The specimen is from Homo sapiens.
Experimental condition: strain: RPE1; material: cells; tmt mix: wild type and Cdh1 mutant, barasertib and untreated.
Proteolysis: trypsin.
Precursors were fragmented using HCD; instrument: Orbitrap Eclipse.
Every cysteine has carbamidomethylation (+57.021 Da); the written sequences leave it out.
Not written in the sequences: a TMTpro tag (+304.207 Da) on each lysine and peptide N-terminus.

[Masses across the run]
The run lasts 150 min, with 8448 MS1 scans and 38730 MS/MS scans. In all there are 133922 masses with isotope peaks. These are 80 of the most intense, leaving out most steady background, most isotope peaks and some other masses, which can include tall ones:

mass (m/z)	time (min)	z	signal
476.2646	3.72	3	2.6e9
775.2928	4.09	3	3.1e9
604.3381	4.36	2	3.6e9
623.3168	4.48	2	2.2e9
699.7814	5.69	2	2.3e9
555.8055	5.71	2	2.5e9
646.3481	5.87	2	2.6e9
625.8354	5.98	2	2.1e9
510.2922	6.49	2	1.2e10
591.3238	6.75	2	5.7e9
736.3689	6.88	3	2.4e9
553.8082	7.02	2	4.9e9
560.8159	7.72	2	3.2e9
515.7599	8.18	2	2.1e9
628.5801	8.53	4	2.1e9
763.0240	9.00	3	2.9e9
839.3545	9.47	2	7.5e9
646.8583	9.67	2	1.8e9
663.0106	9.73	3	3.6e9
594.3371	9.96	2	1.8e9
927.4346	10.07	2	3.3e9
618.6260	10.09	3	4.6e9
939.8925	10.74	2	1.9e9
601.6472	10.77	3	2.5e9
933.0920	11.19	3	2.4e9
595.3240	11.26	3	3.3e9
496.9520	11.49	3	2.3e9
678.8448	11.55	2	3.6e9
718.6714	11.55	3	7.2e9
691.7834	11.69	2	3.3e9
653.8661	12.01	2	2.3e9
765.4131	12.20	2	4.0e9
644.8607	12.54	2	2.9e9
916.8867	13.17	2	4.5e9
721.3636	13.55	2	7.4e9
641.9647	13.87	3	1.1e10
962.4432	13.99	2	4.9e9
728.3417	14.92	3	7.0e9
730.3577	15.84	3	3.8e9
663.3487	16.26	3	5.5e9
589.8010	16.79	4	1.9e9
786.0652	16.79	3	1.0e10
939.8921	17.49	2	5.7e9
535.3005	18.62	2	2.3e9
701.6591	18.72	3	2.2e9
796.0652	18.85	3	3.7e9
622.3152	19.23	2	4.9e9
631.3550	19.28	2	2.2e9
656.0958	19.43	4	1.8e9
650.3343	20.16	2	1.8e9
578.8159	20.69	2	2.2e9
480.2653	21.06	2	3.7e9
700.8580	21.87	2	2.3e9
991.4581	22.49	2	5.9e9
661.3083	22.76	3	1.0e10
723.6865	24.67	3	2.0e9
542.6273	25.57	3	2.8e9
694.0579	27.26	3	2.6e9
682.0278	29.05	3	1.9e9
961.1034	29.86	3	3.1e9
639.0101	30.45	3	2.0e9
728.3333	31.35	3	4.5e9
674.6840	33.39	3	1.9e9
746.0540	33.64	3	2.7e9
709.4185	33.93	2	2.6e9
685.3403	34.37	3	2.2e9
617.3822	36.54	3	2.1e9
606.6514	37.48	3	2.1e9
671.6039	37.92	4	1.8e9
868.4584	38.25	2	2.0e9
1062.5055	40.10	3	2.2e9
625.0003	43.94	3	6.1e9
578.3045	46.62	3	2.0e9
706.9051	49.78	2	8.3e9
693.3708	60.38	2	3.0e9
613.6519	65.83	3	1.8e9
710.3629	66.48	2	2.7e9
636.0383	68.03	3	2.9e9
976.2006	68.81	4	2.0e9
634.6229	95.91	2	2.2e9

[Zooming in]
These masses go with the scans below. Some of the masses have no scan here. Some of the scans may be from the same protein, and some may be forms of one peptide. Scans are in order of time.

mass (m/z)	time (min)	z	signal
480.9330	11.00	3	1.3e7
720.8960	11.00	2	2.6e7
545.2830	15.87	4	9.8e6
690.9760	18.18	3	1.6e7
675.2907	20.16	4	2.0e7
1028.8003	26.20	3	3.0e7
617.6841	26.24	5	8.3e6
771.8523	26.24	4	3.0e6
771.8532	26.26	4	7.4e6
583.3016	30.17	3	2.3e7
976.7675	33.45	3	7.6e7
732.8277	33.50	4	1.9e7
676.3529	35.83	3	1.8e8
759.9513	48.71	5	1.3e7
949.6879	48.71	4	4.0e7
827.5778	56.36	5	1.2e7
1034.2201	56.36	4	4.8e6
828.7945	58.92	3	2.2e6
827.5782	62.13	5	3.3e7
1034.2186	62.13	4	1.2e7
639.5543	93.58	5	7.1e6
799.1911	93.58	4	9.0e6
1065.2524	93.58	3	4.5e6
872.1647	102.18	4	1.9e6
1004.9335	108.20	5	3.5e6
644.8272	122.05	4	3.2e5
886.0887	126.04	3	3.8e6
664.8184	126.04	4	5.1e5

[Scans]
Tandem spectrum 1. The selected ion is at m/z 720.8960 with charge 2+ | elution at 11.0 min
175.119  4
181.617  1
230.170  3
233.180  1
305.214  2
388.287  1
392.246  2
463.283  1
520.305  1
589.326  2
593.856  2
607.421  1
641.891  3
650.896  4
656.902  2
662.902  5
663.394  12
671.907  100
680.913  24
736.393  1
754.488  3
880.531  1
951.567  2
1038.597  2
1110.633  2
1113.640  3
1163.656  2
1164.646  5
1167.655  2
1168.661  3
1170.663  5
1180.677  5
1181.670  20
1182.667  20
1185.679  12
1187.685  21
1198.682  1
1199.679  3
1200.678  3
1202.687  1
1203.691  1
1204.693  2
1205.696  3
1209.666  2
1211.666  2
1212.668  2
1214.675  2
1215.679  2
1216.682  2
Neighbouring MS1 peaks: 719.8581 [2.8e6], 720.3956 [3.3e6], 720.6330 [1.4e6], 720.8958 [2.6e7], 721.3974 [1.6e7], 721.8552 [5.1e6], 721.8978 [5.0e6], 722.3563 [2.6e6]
Hits: {"SAGS[+79.9663]FKR": "99%"}
Source protein: Neurofibromin (NF1, P21359)
Fragment assignments: 671.907 precursor-H3PO4(2+); 175.119 y1; 754.488 y3; 392.246 b1; 589.326 b4-H3PO4; 951.567 y6-H3PO4; 305.214 whole tag; 880.531 y5-H3PO4; 520.305 b3; 463.283 b2; 736.393 b5-H3PO4; 607.421 y2

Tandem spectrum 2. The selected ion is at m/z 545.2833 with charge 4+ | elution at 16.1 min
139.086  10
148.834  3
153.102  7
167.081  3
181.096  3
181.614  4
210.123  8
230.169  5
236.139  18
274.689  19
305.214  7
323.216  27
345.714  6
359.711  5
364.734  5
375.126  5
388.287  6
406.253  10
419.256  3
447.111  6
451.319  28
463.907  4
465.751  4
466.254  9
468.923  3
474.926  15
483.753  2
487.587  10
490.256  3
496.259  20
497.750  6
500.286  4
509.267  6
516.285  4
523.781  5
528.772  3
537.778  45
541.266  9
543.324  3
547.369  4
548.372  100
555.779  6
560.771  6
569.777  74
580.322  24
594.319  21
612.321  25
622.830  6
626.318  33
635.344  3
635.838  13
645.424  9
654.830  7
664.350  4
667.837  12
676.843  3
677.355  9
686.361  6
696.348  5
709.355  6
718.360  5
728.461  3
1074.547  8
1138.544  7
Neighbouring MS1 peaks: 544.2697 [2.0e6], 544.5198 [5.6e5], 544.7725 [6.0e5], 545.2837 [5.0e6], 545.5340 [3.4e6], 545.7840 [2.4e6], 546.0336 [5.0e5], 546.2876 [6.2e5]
Hits: {"RQEM[+15.9949]ESGITT[+79.9663]PPK": "90%", "RQEM[+15.9949]ESGIT[+79.9663]TPPK": "5%"}
Positional isomers that this scan does not fully resolve.
Source protein: Neurofibromin (NF1, P21359)
Fragment assignments under the best match: 548.372 y2; 569.777 b7(2+); 626.318 b8(2+); 451.319 y1; 323.216 y3(2+); 274.689 y2(2+); 667.837 b9-H2O(2+); 645.424 y3; 541.266 b6(2+); 1074.547 b7-CH4SO; 305.214 whole tag; 1138.544 b7; 560.771 b7-H2O(2+); 497.750 b5(2+); 364.734 y4-H3PO4(2+); 359.711 b3(2+); 718.360 b10-H3PO4(2+); 728.461 y4-H3PO4; 676.843 b9(2+)

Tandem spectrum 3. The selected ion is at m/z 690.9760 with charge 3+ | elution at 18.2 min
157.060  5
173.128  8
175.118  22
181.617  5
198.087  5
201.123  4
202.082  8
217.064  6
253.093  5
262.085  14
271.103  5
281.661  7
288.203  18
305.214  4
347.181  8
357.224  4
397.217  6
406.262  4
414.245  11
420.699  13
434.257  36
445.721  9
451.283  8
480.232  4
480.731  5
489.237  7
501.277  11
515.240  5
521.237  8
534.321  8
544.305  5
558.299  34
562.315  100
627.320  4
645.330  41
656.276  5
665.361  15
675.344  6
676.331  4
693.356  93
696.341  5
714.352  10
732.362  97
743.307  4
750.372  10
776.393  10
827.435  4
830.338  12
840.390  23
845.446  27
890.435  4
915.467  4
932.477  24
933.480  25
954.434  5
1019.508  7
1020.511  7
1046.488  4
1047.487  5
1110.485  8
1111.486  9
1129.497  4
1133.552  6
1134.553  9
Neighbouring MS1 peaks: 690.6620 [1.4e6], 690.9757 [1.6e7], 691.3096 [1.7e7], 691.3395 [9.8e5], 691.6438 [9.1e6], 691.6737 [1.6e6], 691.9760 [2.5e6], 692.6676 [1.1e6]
Hits: {"EQMM[+15.9949]NSSISSGSGS[+79.9663]LR": "95%"}
Source protein: Disks large homolog 1 (DLG1, Q12959)
Fragment assignments: 562.315 b2; 732.362 y8-H3PO4; 693.356 b3; 645.330 y7-H3PO4; 434.257 b1; 558.299 y6-H3PO4; 845.446 y9-H3PO4; 933.480 y10-H3PO4 isotope; 932.477 y10-H3PO4; 840.390 b4; 175.118 y1; 288.203 y2; 665.361 a3; 262.085 internal M[+15.9949]N; 830.338 y8; 501.277 y5-H3PO4; 414.245 y4-H3PO4; 776.393 b4-CH4SO; 1134.553 y12-H3PO4 isotope; 1111.486 b7-H2O isotope; 534.321 a2; 173.128 internal SI-CO; 1110.485 b7-H2O; 202.082 internal NS; 1020.511 y11-H3PO4 isotope; 1019.508 y11-H3PO4; 1133.552 y12-H3PO4; 675.344 b3-H2O; 544.305 b2-H2O; 656.276 y6; 954.434 b5; 743.307 y7; 305.214 whole tag; 201.123 internal SI; 676.331 b3-NH3; 406.262 a1; 890.435 b5-CH4SO; 357.224 y3-H3PO4

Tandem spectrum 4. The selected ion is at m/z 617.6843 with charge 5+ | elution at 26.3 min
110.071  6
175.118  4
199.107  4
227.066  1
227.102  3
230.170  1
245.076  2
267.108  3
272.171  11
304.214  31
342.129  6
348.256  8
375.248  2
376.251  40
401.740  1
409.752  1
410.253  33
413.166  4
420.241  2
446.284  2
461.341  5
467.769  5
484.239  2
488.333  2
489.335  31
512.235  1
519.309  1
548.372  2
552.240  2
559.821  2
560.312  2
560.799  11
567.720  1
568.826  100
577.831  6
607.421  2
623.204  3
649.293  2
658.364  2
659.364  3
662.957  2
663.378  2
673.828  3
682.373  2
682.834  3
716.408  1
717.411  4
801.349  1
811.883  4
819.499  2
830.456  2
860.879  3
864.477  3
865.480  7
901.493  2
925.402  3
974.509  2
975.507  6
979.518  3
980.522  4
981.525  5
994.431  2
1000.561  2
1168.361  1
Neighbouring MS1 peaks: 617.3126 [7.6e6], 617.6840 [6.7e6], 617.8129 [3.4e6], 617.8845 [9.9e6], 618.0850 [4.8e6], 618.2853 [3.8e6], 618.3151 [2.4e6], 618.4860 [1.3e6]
Hits: {"AIPEDAVHEDS[+79.9663]GDEDGEDPDKR": "99%"}
Source protein: Histone deacetylase 2 (HDAC2, Q92769)
Fragment assignments: 376.251 b1; 410.253 y4(2+); 304.214 y2(2+); 489.335 b2; 560.799 y7(2+); 348.256 a1; 342.129 internal PED; 110.071 immonium H; 461.341 a2; 467.769 y5(2+); 811.883 b13-H3PO4(2+); 199.107 internal PE-CO; 413.166 internal PEDA; 175.118 y1; 227.102 internal PE; 682.834 y9(2+); 860.879 b13(2+); 673.828 y9-H2O(2+); 267.108 internal HE; 1000.561 b7; 819.499 y4; 607.421 y2; 560.312 b8-H2O(2+); 901.493 b6; 830.456 b5; 649.293 internal PEDAVH; 245.076 internal ED; 512.235 internal PEDAV; 227.066 internal ED-H2O; 401.740 y4-NH3(2+)

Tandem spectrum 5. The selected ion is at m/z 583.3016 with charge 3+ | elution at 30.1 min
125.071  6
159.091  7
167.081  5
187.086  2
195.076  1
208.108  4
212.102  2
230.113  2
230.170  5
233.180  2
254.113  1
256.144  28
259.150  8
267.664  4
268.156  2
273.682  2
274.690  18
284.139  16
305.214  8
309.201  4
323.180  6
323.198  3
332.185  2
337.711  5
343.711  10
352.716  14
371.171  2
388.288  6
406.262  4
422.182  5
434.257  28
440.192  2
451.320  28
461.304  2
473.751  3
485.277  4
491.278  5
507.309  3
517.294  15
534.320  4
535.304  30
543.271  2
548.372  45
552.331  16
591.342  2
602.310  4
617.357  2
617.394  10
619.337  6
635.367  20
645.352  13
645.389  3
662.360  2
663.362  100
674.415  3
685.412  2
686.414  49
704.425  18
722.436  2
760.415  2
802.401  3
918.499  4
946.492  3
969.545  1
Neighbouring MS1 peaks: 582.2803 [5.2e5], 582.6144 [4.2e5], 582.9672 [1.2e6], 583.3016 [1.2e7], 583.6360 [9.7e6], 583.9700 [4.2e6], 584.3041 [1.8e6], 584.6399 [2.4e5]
Hits: {"ETQPWSS[+79.9663]PK": "99%"}
Source protein: Neurofibromin (NF1, P21359)
Fragment assignments: 663.362 b3; 548.372 y2; 535.304 b2; 451.320 y1; 434.257 b1; 256.144 internal PW-CO; 635.367 a3; 274.690 y2(2+); 704.425 y4-H3PO4; 284.139 internal PW; 517.294 b2-H2O; 352.716 y4-H3PO4(2+); 645.352 b3-H2O; 617.394 y3-H3PO4; 305.214 whole tag; 159.091 immonium W; 918.499 a5; 406.262 a1; 309.201 y3-H3PO4(2+); 507.309 a2; 802.401 y4; 946.492 b5; 760.415 b4; 371.171 internal PWS; 543.271 y6(2+); 212.102 internal TQ-H2O; 230.113 internal TQ

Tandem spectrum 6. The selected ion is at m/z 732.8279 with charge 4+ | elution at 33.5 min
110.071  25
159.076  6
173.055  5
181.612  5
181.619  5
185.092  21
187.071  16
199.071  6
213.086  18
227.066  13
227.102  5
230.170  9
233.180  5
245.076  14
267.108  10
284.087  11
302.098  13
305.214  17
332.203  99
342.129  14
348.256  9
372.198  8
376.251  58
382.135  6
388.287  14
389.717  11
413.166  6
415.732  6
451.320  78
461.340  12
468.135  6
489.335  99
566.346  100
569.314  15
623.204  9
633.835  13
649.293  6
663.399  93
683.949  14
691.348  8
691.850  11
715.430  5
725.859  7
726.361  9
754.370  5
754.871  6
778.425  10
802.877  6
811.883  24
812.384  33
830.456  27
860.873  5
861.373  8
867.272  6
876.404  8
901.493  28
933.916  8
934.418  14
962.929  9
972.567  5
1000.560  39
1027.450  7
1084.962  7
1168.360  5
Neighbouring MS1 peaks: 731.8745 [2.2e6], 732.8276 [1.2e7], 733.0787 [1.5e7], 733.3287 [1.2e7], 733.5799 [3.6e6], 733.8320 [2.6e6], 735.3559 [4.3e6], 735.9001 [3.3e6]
Relative to scan 4, this peptide measures about 156.10 Da lighter. Recurring here: that scan's b1, b2, b5, b6, b7 and b13(2+). Shifted by that mass, divided by the ion's charge: that scan's y2 to 451.320 (y1 here), y4 to 663.399 (y3 here), y4(2+) to 332.203 (y3(2+) here), y5(2+) to 389.717 (y4(2+) here).
Hits: {"AIPEDAVHEDS[+79.9663]GDEDGEDPDK": "99%"}
Source protein: Histone deacetylase 2 (HDAC2, Q92769)
Fragment assignments: 566.346 y2; 489.335 b2; 332.203 y3(2+); 663.399 y3; 451.320 y1; 376.251 b1; 1000.560 b7; 812.384 b13-H3PO4(2+) isotope; 901.493 b6; 830.456 b5; 110.071 immonium H; 811.883 b13-H3PO4(2+); 185.092 internal DP-CO; 213.086 internal DP; 305.214 whole tag; 187.071 internal DA; 569.314 b8(2+); 934.418 b15-H3PO4(2+) isotope; 245.076 internal ED; 342.129 internal PED; 633.835 b9(2+); 302.098 internal GDE; 227.066 internal ED-H2O; 461.340 a2; 691.850 b10(2+) isotope; 389.717 y4(2+); 284.087 internal GDE-H2O; 778.425 y4; 267.108 internal HE; 726.361 b11-H3PO4(2+) isotope; 348.256 a1; 861.373 b13(2+) isotope; 876.404 b14-H3PO4(2+); 933.916 b15-H3PO4(2+); 691.348 b10(2+); 725.859 b11-H3PO4(2+); 382.135 internal HED; 159.076 internal DA-CO; 754.871 b12-H3PO4(2+) isotope; 413.166 internal PEDA; 649.293 internal PEDAVH; 754.370 b12-H3PO4(2+); 715.430 b4; 173.055 internal GD; 972.567 a7; 860.873 b13(2+); 227.102 internal PE

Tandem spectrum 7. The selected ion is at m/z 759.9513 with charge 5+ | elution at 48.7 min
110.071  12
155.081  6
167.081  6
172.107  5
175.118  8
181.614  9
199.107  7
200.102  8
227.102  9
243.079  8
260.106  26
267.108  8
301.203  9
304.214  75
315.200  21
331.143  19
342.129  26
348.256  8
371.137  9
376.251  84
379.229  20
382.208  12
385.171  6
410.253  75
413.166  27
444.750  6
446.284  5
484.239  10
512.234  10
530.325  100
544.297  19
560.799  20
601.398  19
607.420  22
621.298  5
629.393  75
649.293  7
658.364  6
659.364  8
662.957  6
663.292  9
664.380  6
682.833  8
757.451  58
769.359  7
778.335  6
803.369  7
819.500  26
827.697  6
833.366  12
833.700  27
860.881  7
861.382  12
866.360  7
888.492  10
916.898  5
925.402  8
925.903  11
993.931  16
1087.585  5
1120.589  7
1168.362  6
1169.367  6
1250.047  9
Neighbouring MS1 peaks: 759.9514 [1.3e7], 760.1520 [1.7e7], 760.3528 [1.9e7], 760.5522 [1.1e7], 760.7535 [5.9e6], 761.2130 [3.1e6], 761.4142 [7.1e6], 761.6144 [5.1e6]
Compared with scan 4, this peptide measures about 711.33 Da heavier. The peaks in common include scan 4's b1, y1, y2, y2(2+), y4, y4(2+), y7(2+) and y9(2+).
Hits: {"APGVQMQAIPEDAVHEDS[+79.9663]GDEDGEDPDKR": "99%"}
Source protein: Histone deacetylase 2 (HDAC2, Q92769)
Fragment assignments: 530.325 b3; 376.251 b1; 304.214 y2(2+); 410.253 y4(2+); 629.393 b4; 757.451 b5; 413.166 internal PEDA; 342.129 internal PED; 819.500 y4; 260.106 internal QM; 607.420 y2; 560.799 y7(2+); 331.143 internal MQA; 601.398 a4; 993.931 y15-H3PO4(2+); 382.208 internal PGVQ; 861.382 y13-H3PO4(2+) isotope; 110.071 immonium H; 925.903 y14-H3PO4(2+) isotope; 888.492 b6; 512.234 internal PEDAV; 227.102 internal PE; 925.402 y14-H3PO4(2+); 267.108 internal HE; 200.102 internal QA; 682.833 y9(2+); 175.118 y1; 348.256 a1; 649.293 internal PEDAVH; 860.881 y13-H3PO4(2+); 1120.589 y7; 199.107 internal PE-CO; 803.369 y12-H3PO4(2+); 155.081 internal PG; 1087.585 b8; 172.107 internal QA-CO

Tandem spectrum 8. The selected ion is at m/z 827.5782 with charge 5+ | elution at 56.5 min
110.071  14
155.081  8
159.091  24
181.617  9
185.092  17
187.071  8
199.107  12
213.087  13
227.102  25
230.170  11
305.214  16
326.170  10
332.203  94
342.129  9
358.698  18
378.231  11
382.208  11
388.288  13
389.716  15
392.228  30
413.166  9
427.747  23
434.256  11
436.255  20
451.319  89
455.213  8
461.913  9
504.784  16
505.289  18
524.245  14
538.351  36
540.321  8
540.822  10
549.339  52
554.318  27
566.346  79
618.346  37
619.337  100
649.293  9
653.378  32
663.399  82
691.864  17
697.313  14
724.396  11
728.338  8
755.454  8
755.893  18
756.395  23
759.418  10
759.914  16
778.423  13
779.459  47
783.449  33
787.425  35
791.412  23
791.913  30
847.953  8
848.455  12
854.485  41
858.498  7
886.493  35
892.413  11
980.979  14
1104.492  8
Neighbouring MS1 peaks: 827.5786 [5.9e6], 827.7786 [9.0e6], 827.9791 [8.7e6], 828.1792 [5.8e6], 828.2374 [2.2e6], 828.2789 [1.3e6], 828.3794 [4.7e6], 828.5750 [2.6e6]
Against scan 6, the neutral mass is about 1205.57 Da heavier. Recurring here: that scan's y1, y2, y3, y3(2+), y4 and y4(2+).
Hits: {"MLPHAPGVQM[+15.9949]QAIPEDAVHEDS[+79.9663]GDEDGEDPDK": "90%"}
Source protein: Histone deacetylase 2 (HDAC2, Q92769)
Fragment assignments: 332.203 y3(2+); 451.319 y1; 663.399 y3; 566.346 y2; 549.339 b2; 854.485 b5; 618.346 b9(2+); 783.449 b4; 791.913 b12(2+) isotope; 392.228 b4(2+); 554.318 b8(2+); 227.102 internal PE; 756.395 b11(2+) isotope; 427.747 b5(2+); 791.412 b12(2+); 436.255 b1; 505.289 b7(2+) isotope; 755.893 b11(2+); 691.864 b10(2+); 185.092 internal DP-CO; 504.784 b7(2+); 305.214 whole tag; 389.716 y4(2+); 110.071 immonium H; 213.087 internal DP; 778.423 y4; 848.455 b13(2+) isotope; 199.107 internal PE-CO; 382.208 internal PGVQ; 342.129 internal PED; 649.293 internal PEDAVH; 413.166 internal PEDA; 847.953 b13(2+); 455.213 internal IPED; 155.081 internal PG; 755.454 a4; 187.071 internal DA

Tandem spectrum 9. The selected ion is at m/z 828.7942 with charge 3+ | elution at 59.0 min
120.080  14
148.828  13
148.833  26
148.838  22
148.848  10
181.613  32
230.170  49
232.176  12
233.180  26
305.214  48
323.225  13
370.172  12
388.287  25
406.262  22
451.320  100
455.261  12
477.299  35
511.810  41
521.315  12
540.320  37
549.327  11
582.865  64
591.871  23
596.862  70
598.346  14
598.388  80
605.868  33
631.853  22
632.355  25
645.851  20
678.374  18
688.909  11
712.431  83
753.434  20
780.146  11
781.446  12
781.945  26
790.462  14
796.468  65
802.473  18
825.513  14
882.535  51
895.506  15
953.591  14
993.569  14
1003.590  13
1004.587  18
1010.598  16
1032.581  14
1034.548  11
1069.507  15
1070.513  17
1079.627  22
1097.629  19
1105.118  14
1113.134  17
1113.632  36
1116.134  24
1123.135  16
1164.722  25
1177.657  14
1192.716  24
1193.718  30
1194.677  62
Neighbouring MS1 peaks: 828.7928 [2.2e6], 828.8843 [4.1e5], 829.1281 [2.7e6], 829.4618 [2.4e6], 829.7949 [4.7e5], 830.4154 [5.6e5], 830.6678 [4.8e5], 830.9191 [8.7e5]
Hits: {"TKDS[+79.9663]GLPSQGLNFK": "99%"}
Source protein: Disks large homolog 1 (DLG1, Q12959)
Fragment assignments: 451.320 y1; 712.431 y3; 598.388 y2; 596.862 b6-H3PO4(2+); 1194.677 y8; 882.535 y5; 305.214 whole tag; 511.810 b4-H3PO4(2+); 540.320 b5-H3PO4(2+); 477.299 b3(2+); 1193.718 b6-H3PO4 isotope; 1192.716 b6-H3PO4; 1079.627 b5-H3PO4; 406.262 b1; 645.851 b6(2+); 1097.629 y7; 1010.598 y6; 825.513 y4; 120.080 immonium F; 953.591 b3; 1177.657 y8-NH3; 993.569 y6-NH3; 370.172 internal PSQG; 781.446 b10-H3PO4(2+); 688.909 b8-H3PO4(2+)

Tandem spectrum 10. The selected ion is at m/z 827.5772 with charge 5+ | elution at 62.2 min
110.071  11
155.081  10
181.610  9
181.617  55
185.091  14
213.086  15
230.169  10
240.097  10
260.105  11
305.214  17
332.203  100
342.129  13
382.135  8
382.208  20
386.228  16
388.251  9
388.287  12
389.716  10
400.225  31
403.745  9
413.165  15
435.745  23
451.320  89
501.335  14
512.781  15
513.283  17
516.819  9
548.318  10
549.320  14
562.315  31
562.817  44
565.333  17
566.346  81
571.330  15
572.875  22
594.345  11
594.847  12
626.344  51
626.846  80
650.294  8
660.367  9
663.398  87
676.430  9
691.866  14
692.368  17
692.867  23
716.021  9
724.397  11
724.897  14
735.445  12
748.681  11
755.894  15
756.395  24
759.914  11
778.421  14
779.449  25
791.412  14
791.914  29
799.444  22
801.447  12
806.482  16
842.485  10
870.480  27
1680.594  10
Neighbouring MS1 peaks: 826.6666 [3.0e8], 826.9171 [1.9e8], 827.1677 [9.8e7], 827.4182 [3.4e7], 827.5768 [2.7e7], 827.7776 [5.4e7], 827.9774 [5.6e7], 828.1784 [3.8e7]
The same precursor as scan 8, but 6 min later. A modification may sit on another residue here, which would move the fragments between the two sites. Shared peaks include scan 8's b11(2+), b12(2+), y1, y2, y3, y3(2+), y4 and y4(2+).
Hits: {"M[+15.9949]LPHAPGVQMQAIPEDAVHEDS[+79.9663]GDEDGEDPDK": "90%"}
Source protein: Histone deacetylase 2 (HDAC2, Q92769)
Fragment assignments: 332.203 y3(2+); 451.320 y1; 663.398 y3; 566.346 y2; 626.344 b9(2+); 562.817 b8(2+) isotope; 562.315 b8(2+); 400.225 b4(2+); 870.480 b5; 756.395 b11(2+) isotope; 435.745 b5(2+); 692.867 b10(2+) 2nd isotope; 799.444 b4; 382.208 internal PGVQ; 305.214 whole tag; 692.368 b10(2+) isotope; 513.283 b7(2+) isotope; 565.333 b2; 806.482 b5-CH4SO; 413.165 internal PEDA; 512.781 b7(2+); 755.894 b11(2+); 213.086 internal DP; 185.091 internal DP-CO; 691.866 b10(2+); 501.335 b2-CH4SO; 549.320 y2-NH3; 778.421 y4; 791.412 b12(2+); 342.129 internal PED; 735.445 b4-CH4SO; 110.071 immonium H; 260.105 internal QM; 842.485 a5; 389.716 y4(2+); 155.081 internal PG; 382.135 internal HED

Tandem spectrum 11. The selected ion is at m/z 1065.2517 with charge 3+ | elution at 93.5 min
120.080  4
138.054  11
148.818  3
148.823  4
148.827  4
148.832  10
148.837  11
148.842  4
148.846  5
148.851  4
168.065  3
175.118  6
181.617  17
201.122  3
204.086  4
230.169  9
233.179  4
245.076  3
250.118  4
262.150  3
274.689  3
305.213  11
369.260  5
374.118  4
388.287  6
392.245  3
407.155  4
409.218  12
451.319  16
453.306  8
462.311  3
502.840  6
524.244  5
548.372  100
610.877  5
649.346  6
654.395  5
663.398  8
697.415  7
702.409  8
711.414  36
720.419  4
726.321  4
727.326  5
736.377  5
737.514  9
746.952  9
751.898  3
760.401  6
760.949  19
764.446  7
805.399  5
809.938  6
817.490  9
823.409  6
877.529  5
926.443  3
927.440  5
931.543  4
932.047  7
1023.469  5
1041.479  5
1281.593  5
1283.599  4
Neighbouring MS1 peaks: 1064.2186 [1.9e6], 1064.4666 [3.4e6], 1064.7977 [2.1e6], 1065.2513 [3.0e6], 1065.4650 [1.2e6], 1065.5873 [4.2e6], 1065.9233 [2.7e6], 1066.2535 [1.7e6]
Hits: {"KVS[+79.9663]VSESNVLLDEEVLTDPK": "95%"}
Source protein: Neurofibromin (NF1, P21359)
Fragment assignments: 548.372 y2; 711.414 b8-H3PO4(2+); 760.949 b9-H3PO4(2+); 451.319 y1; 305.213 whole tag; 737.514 b1; 817.490 b10-H3PO4(2+); 453.306 b3-H3PO4(2+); 663.398 y3; 764.446 y4; 932.047 b12-H3PO4(2+) isotope; 760.401 b8(2+); 809.938 b9(2+); 502.840 b4-H3PO4(2+); 610.877 b6-H3PO4(2+); 369.260 b1(2+); 654.395 b7-H3PO4(2+); 877.529 y5; 374.118 internal DEE; 931.543 b12-H3PO4(2+); 274.689 y2(2+); 245.076 internal DE

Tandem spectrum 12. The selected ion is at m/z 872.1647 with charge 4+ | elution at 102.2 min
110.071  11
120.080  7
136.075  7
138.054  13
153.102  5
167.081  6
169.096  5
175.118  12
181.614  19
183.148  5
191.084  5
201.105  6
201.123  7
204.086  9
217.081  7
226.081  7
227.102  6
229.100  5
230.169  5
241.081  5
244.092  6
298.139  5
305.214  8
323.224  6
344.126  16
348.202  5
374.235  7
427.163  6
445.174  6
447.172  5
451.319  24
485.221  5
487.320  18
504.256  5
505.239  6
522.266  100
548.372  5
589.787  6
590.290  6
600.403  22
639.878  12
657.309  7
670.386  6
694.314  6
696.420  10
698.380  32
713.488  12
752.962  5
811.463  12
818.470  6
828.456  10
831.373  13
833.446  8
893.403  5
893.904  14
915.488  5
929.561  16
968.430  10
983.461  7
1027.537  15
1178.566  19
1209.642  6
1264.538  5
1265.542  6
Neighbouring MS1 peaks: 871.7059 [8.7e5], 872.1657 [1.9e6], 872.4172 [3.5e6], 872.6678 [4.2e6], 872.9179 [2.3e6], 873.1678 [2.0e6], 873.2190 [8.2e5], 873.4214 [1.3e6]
Hits: {"S[+79.9663]LLLTDISMENVPMDTYPIHHGDPSYR": "90%"}
Source protein: Neurofibromin (NF1, P21359)
Fragment assignments: 522.266 y4; 698.380 b3; 600.403 b3-H3PO4; 1178.566 y10; 487.320 b2-H3PO4; 344.126 internal PMD; 929.561 b6-H3PO4; 1027.537 b6; 831.373 y7; 811.463 b4; 713.488 b4-H3PO4; 175.118 y1; 110.071 immonium H; 968.430 y8; 305.214 whole tag; 217.081 internal TD; 201.123 internal IS; 226.081 internal EN-H2O; 136.075 immonium Y; 657.309 internal PIHHGD; 244.092 internal EN; 505.239 y4-NH3; 590.290 y10(2+) isotope; 201.105 internal PM-CO; 694.314 y6; 1209.642 b8-H2O; 589.787 y10(2+); 445.174 internal PMDT; 670.386 a3; 229.100 internal PM; 893.403 y15(2+); 447.172 internal HHGD; 504.256 y4-H2O; 348.202 internal PIH

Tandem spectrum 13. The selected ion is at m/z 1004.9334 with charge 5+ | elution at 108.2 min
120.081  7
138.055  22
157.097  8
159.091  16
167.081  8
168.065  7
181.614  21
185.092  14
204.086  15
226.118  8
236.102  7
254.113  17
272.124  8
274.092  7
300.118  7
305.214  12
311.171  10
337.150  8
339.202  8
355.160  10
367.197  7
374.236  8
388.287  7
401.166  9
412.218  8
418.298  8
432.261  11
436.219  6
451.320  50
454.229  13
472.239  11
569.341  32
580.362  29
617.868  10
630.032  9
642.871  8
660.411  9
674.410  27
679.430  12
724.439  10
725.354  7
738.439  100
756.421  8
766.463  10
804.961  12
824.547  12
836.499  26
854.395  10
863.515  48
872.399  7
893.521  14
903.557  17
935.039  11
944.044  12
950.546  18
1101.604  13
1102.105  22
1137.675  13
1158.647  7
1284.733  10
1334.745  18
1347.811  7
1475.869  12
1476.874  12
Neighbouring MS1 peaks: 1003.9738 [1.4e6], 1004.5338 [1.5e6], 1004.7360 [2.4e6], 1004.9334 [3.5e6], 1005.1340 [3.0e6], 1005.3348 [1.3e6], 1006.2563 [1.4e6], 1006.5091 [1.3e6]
Hits: {"SKPSEPIQPVNTWEISS[+79.9663]LPSSTVTSETLPSSLSPSVEK isolated at M+2": "15%", "SKPSEPIQPVNTWEISSLPSSTVTS[+79.9663]ETLPSSLSPSVEK isolated at M+2": "15%", "SKPSEPIQPVNTWEISSLPS[+79.9663]STVTSETLPSSLSPSVEK isolated at M+2": "15%", "SKPSEPIQPVNTWEISSLPSS[+79.9663]TVTSETLPSSLSPSVEK isolated at M+2": "15%"}
Positional isomers that this scan does not fully resolve.
Source protein: Disks large homolog 1 (DLG1, Q12959), if the peptide is right
Fragment assignments under the best match: 738.439 b8(2+); 451.320 y1; 863.515 y5; 569.341 b5(2+); 580.362 y2; 674.410 b7(2+); 836.499 b10(2+); 1102.105 b14(2+) isotope; 950.546 y6; 1334.745 y10; 254.113 internal PSS-H2O; 159.091 immonium W; 185.092 internal PS; 893.521 b11(2+); 1137.675 b5; 1101.604 b14(2+); 305.214 whole tag; 679.430 y3; 1476.874 b8 isotope; 1475.869 b8; 944.044 b12(2+); 824.547 b2; 472.239 internal PSSTV; 432.261 y5(2+); 935.039 b12-H2O(2+); 617.868 b6(2+); 766.463 y4; 311.171 internal PVN; 226.118 internal QP; 339.202 internal PIQ; 167.081 internal PS-H2O; 412.218 internal PVNT; 157.097 internal PS-CO; 272.124 internal PSS; 1347.811 b7

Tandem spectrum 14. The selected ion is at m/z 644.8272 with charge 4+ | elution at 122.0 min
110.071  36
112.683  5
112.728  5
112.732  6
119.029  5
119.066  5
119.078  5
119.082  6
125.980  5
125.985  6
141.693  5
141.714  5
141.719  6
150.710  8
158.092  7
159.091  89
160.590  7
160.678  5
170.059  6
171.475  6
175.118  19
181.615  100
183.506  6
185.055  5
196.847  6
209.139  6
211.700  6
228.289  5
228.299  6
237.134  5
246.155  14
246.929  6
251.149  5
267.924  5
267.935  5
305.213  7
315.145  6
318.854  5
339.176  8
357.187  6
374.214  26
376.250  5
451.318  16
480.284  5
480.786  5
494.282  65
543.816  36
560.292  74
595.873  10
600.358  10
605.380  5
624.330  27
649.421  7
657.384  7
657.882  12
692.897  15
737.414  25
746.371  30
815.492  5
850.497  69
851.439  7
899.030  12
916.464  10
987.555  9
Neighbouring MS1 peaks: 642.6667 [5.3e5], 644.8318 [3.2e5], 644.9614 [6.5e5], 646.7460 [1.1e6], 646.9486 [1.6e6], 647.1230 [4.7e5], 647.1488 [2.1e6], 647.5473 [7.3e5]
Hits: {"FGDILHVINASDDEWWQAR": "99%"}
Source protein: Disks large homolog 1 (DLG1, Q12959)
Fragment assignments: 159.091 immonium W; 560.292 y4; 850.497 b5; 494.282 b6(2+); 110.071 immonium H; 543.816 b7(2+); 746.371 y5; 624.330 b3; 374.214 y3; 737.414 b4; 175.118 y1; 692.897 b10(2+); 246.155 y2; 600.358 b8(2+); 987.555 b6; 851.439 b13(2+); 305.213 whole tag; 158.092 y1-NH3; 657.384 b9(2+); 209.139 internal HV-CO; 315.145 internal WQ; 357.187 y3-NH3; 237.134 internal HV; 251.149 internal LH

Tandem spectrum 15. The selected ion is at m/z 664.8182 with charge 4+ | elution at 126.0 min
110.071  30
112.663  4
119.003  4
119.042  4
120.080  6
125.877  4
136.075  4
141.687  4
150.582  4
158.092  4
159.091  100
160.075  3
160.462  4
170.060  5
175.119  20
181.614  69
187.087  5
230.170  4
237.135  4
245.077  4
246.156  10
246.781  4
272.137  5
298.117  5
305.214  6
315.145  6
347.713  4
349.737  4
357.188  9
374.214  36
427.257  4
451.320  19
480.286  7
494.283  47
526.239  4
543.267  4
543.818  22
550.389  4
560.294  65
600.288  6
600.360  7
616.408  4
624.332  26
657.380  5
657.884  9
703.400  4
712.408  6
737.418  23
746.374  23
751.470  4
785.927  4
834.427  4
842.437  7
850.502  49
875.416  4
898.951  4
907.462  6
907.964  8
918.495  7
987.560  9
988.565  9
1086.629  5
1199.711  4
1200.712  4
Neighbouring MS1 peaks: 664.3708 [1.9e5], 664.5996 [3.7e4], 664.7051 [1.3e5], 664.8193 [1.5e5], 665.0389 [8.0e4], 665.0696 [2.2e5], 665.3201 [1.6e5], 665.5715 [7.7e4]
Against scan 14, this peptide measures about 79.96 Da heavier. Shared peaks include that scan's b7(2+), b8(2+), b9(2+), y1, y2, y3, y4 and y5.
Hits: {"FGDILHVINAS[+79.9663]DDEWWQAR": "99%"}
Source protein: Disks large homolog 1 (DLG1, Q12959)
Fragment assignments: 159.091 immonium W; 560.294 y4; 850.502 b5; 494.283 b6(2+); 374.214 y3; 110.071 immonium H; 624.332 b3; 746.374 y5; 737.418 b4; 543.818 b7(2+); 175.119 y1; 246.156 y2; 357.188 y3-NH3; 988.565 b6 isotope; 987.560 b6; 842.437 b13-H3PO4(2+); 600.360 b8(2+); 120.080 immonium F; 315.145 internal WQ; 305.214 whole tag; 1086.629 b7; 272.137 y4-NH3(2+); 657.380 b9(2+); 543.267 y4-NH3; 158.092 y1-NH3; 875.416 y6; 1200.712 b8 isotope; 237.135 internal HV; 1199.711 b8; 245.077 internal DE

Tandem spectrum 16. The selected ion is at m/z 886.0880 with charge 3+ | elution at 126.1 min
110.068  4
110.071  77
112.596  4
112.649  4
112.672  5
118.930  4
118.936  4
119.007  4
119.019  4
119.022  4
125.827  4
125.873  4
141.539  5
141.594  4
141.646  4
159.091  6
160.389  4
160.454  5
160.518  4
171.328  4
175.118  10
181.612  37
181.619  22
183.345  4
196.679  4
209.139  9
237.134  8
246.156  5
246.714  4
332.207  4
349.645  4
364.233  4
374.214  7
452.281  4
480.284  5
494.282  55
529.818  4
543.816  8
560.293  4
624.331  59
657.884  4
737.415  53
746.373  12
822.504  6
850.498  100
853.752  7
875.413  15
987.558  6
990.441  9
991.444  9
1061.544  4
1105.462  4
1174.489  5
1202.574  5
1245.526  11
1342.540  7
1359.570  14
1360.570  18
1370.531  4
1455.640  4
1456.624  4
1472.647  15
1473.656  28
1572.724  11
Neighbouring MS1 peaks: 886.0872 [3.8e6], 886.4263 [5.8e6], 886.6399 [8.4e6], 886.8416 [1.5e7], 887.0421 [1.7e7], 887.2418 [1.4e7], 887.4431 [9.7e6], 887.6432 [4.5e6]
The same neutral mass as scan 15, in a different charge state and at about the same time. Shared peaks include that scan's b6(2+), b7(2+), y1, y2, y3, y4, y5 and y6.
Hits: {"FGDILHVINAS[+79.9663]DDEWWQAR": "99%"}
Source protein: Disks large homolog 1 (DLG1, Q12959)
Fragment assignments: 850.498 b5; 110.071 immonium H; 624.331 b3; 494.282 b6(2+); 737.415 b4; 1360.570 y11-H3PO4 isotope; 1472.647 y12-H3PO4; 875.413 y6; 1359.570 y11-H3PO4; 746.373 y5; 1245.526 y10-H3PO4; 175.118 y1; 209.139 internal HV-CO; 991.444 y7 isotope; 990.441 y7; 543.816 b7(2+); 237.134 internal HV; 374.214 y3; 822.504 a5; 987.558 b6; 159.091 immonium W; 246.156 y2; 1174.489 y9-H3PO4; 560.293 y4; 1105.462 y8; 364.233 internal ILH; 452.281 b1

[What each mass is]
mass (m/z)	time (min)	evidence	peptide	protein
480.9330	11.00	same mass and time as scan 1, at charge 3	SAGS[+79.9663]FKR	NF1
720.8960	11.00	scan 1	SAGS[+79.9663]FKR	NF1
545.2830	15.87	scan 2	RQEM[+15.9949]ESGITT[+79.9663]PPK (site uncertain)	NF1
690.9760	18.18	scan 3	EQMM[+15.9949]NSSISSGSGS[+79.9663]LR	DLG1
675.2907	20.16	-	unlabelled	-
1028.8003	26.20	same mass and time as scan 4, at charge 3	AIPEDAVHEDS[+79.9663]GDEDGEDPDKR	HDAC2
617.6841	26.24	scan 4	AIPEDAVHEDS[+79.9663]GDEDGEDPDKR	HDAC2
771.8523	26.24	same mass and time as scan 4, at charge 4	AIPEDAVHEDS[+79.9663]GDEDGEDPDKR	HDAC2
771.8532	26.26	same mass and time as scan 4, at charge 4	AIPEDAVHEDS[+79.9663]GDEDGEDPDKR	HDAC2
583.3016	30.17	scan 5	ETQPWSS[+79.9663]PK	NF1
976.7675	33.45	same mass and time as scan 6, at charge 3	AIPEDAVHEDS[+79.9663]GDEDGEDPDK	HDAC2
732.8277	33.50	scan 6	AIPEDAVHEDS[+79.9663]GDEDGEDPDK	HDAC2
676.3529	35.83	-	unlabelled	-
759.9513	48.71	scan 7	APGVQMQAIPEDAVHEDS[+79.9663]GDEDGEDPDKR	HDAC2
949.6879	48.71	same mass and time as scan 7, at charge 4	APGVQMQAIPEDAVHEDS[+79.9663]GDEDGEDPDKR	HDAC2
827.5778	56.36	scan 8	MLPHAPGVQM[+15.9949]QAIPEDAVHEDS[+79.9663]GDEDGEDPDK	HDAC2
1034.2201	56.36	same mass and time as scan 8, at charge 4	MLPHAPGVQM[+15.9949]QAIPEDAVHEDS[+79.9663]GDEDGEDPDK	HDAC2
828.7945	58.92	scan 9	TKDS[+79.9663]GLPSQGLNFK	DLG1
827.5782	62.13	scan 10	M[+15.9949]LPHAPGVQMQAIPEDAVHEDS[+79.9663]GDEDGEDPDK	HDAC2
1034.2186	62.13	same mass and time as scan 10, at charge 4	M[+15.9949]LPHAPGVQMQAIPEDAVHEDS[+79.9663]GDEDGEDPDK	HDAC2
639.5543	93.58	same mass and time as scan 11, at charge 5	KVS[+79.9663]VSESNVLLDEEVLTDPK	NF1
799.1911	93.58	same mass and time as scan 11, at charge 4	KVS[+79.9663]VSESNVLLDEEVLTDPK	NF1
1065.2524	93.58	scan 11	KVS[+79.9663]VSESNVLLDEEVLTDPK	NF1
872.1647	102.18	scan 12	S[+79.9663]LLLTDISMENVPMDTYPIHHGDPSYR	NF1
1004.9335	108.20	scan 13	SKPSEPIQPVNTWEISS[+79.9663]LPSSTVTSETLPSSLSPSVEK isolated at M+2 (only a guess)	DLG1, if the peptide is right
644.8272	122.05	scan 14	FGDILHVINASDDEWWQAR	DLG1
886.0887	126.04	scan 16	FGDILHVINAS[+79.9663]DDEWWQAR	DLG1
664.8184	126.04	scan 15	FGDILHVINAS[+79.9663]DDEWWQAR	DLG1

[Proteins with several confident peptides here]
- Scans 1, 2, 5, 11 and 12: 5 peptides of Neurofibromin (NF1, P21359). These scans cover residues 2460-2486, 2490-2498, 2556-2568, 2595-2614 and 2826-2832 of its 2839 residues.
- Scans 3, 9, 14, 15 and 16: 3 peptides of Disks large homolog 1 (DLG1, Q12959). These scans cover residues 562-577 and 595-627 of its 904 residues. Scan 13 may belong here too.
- Scans 4, 6, 7, 8 and 10: 4 peptides of Histone deacetylase 2 (HDAC2, Q92769). These scans cover residues 373-405 of its 488 residues.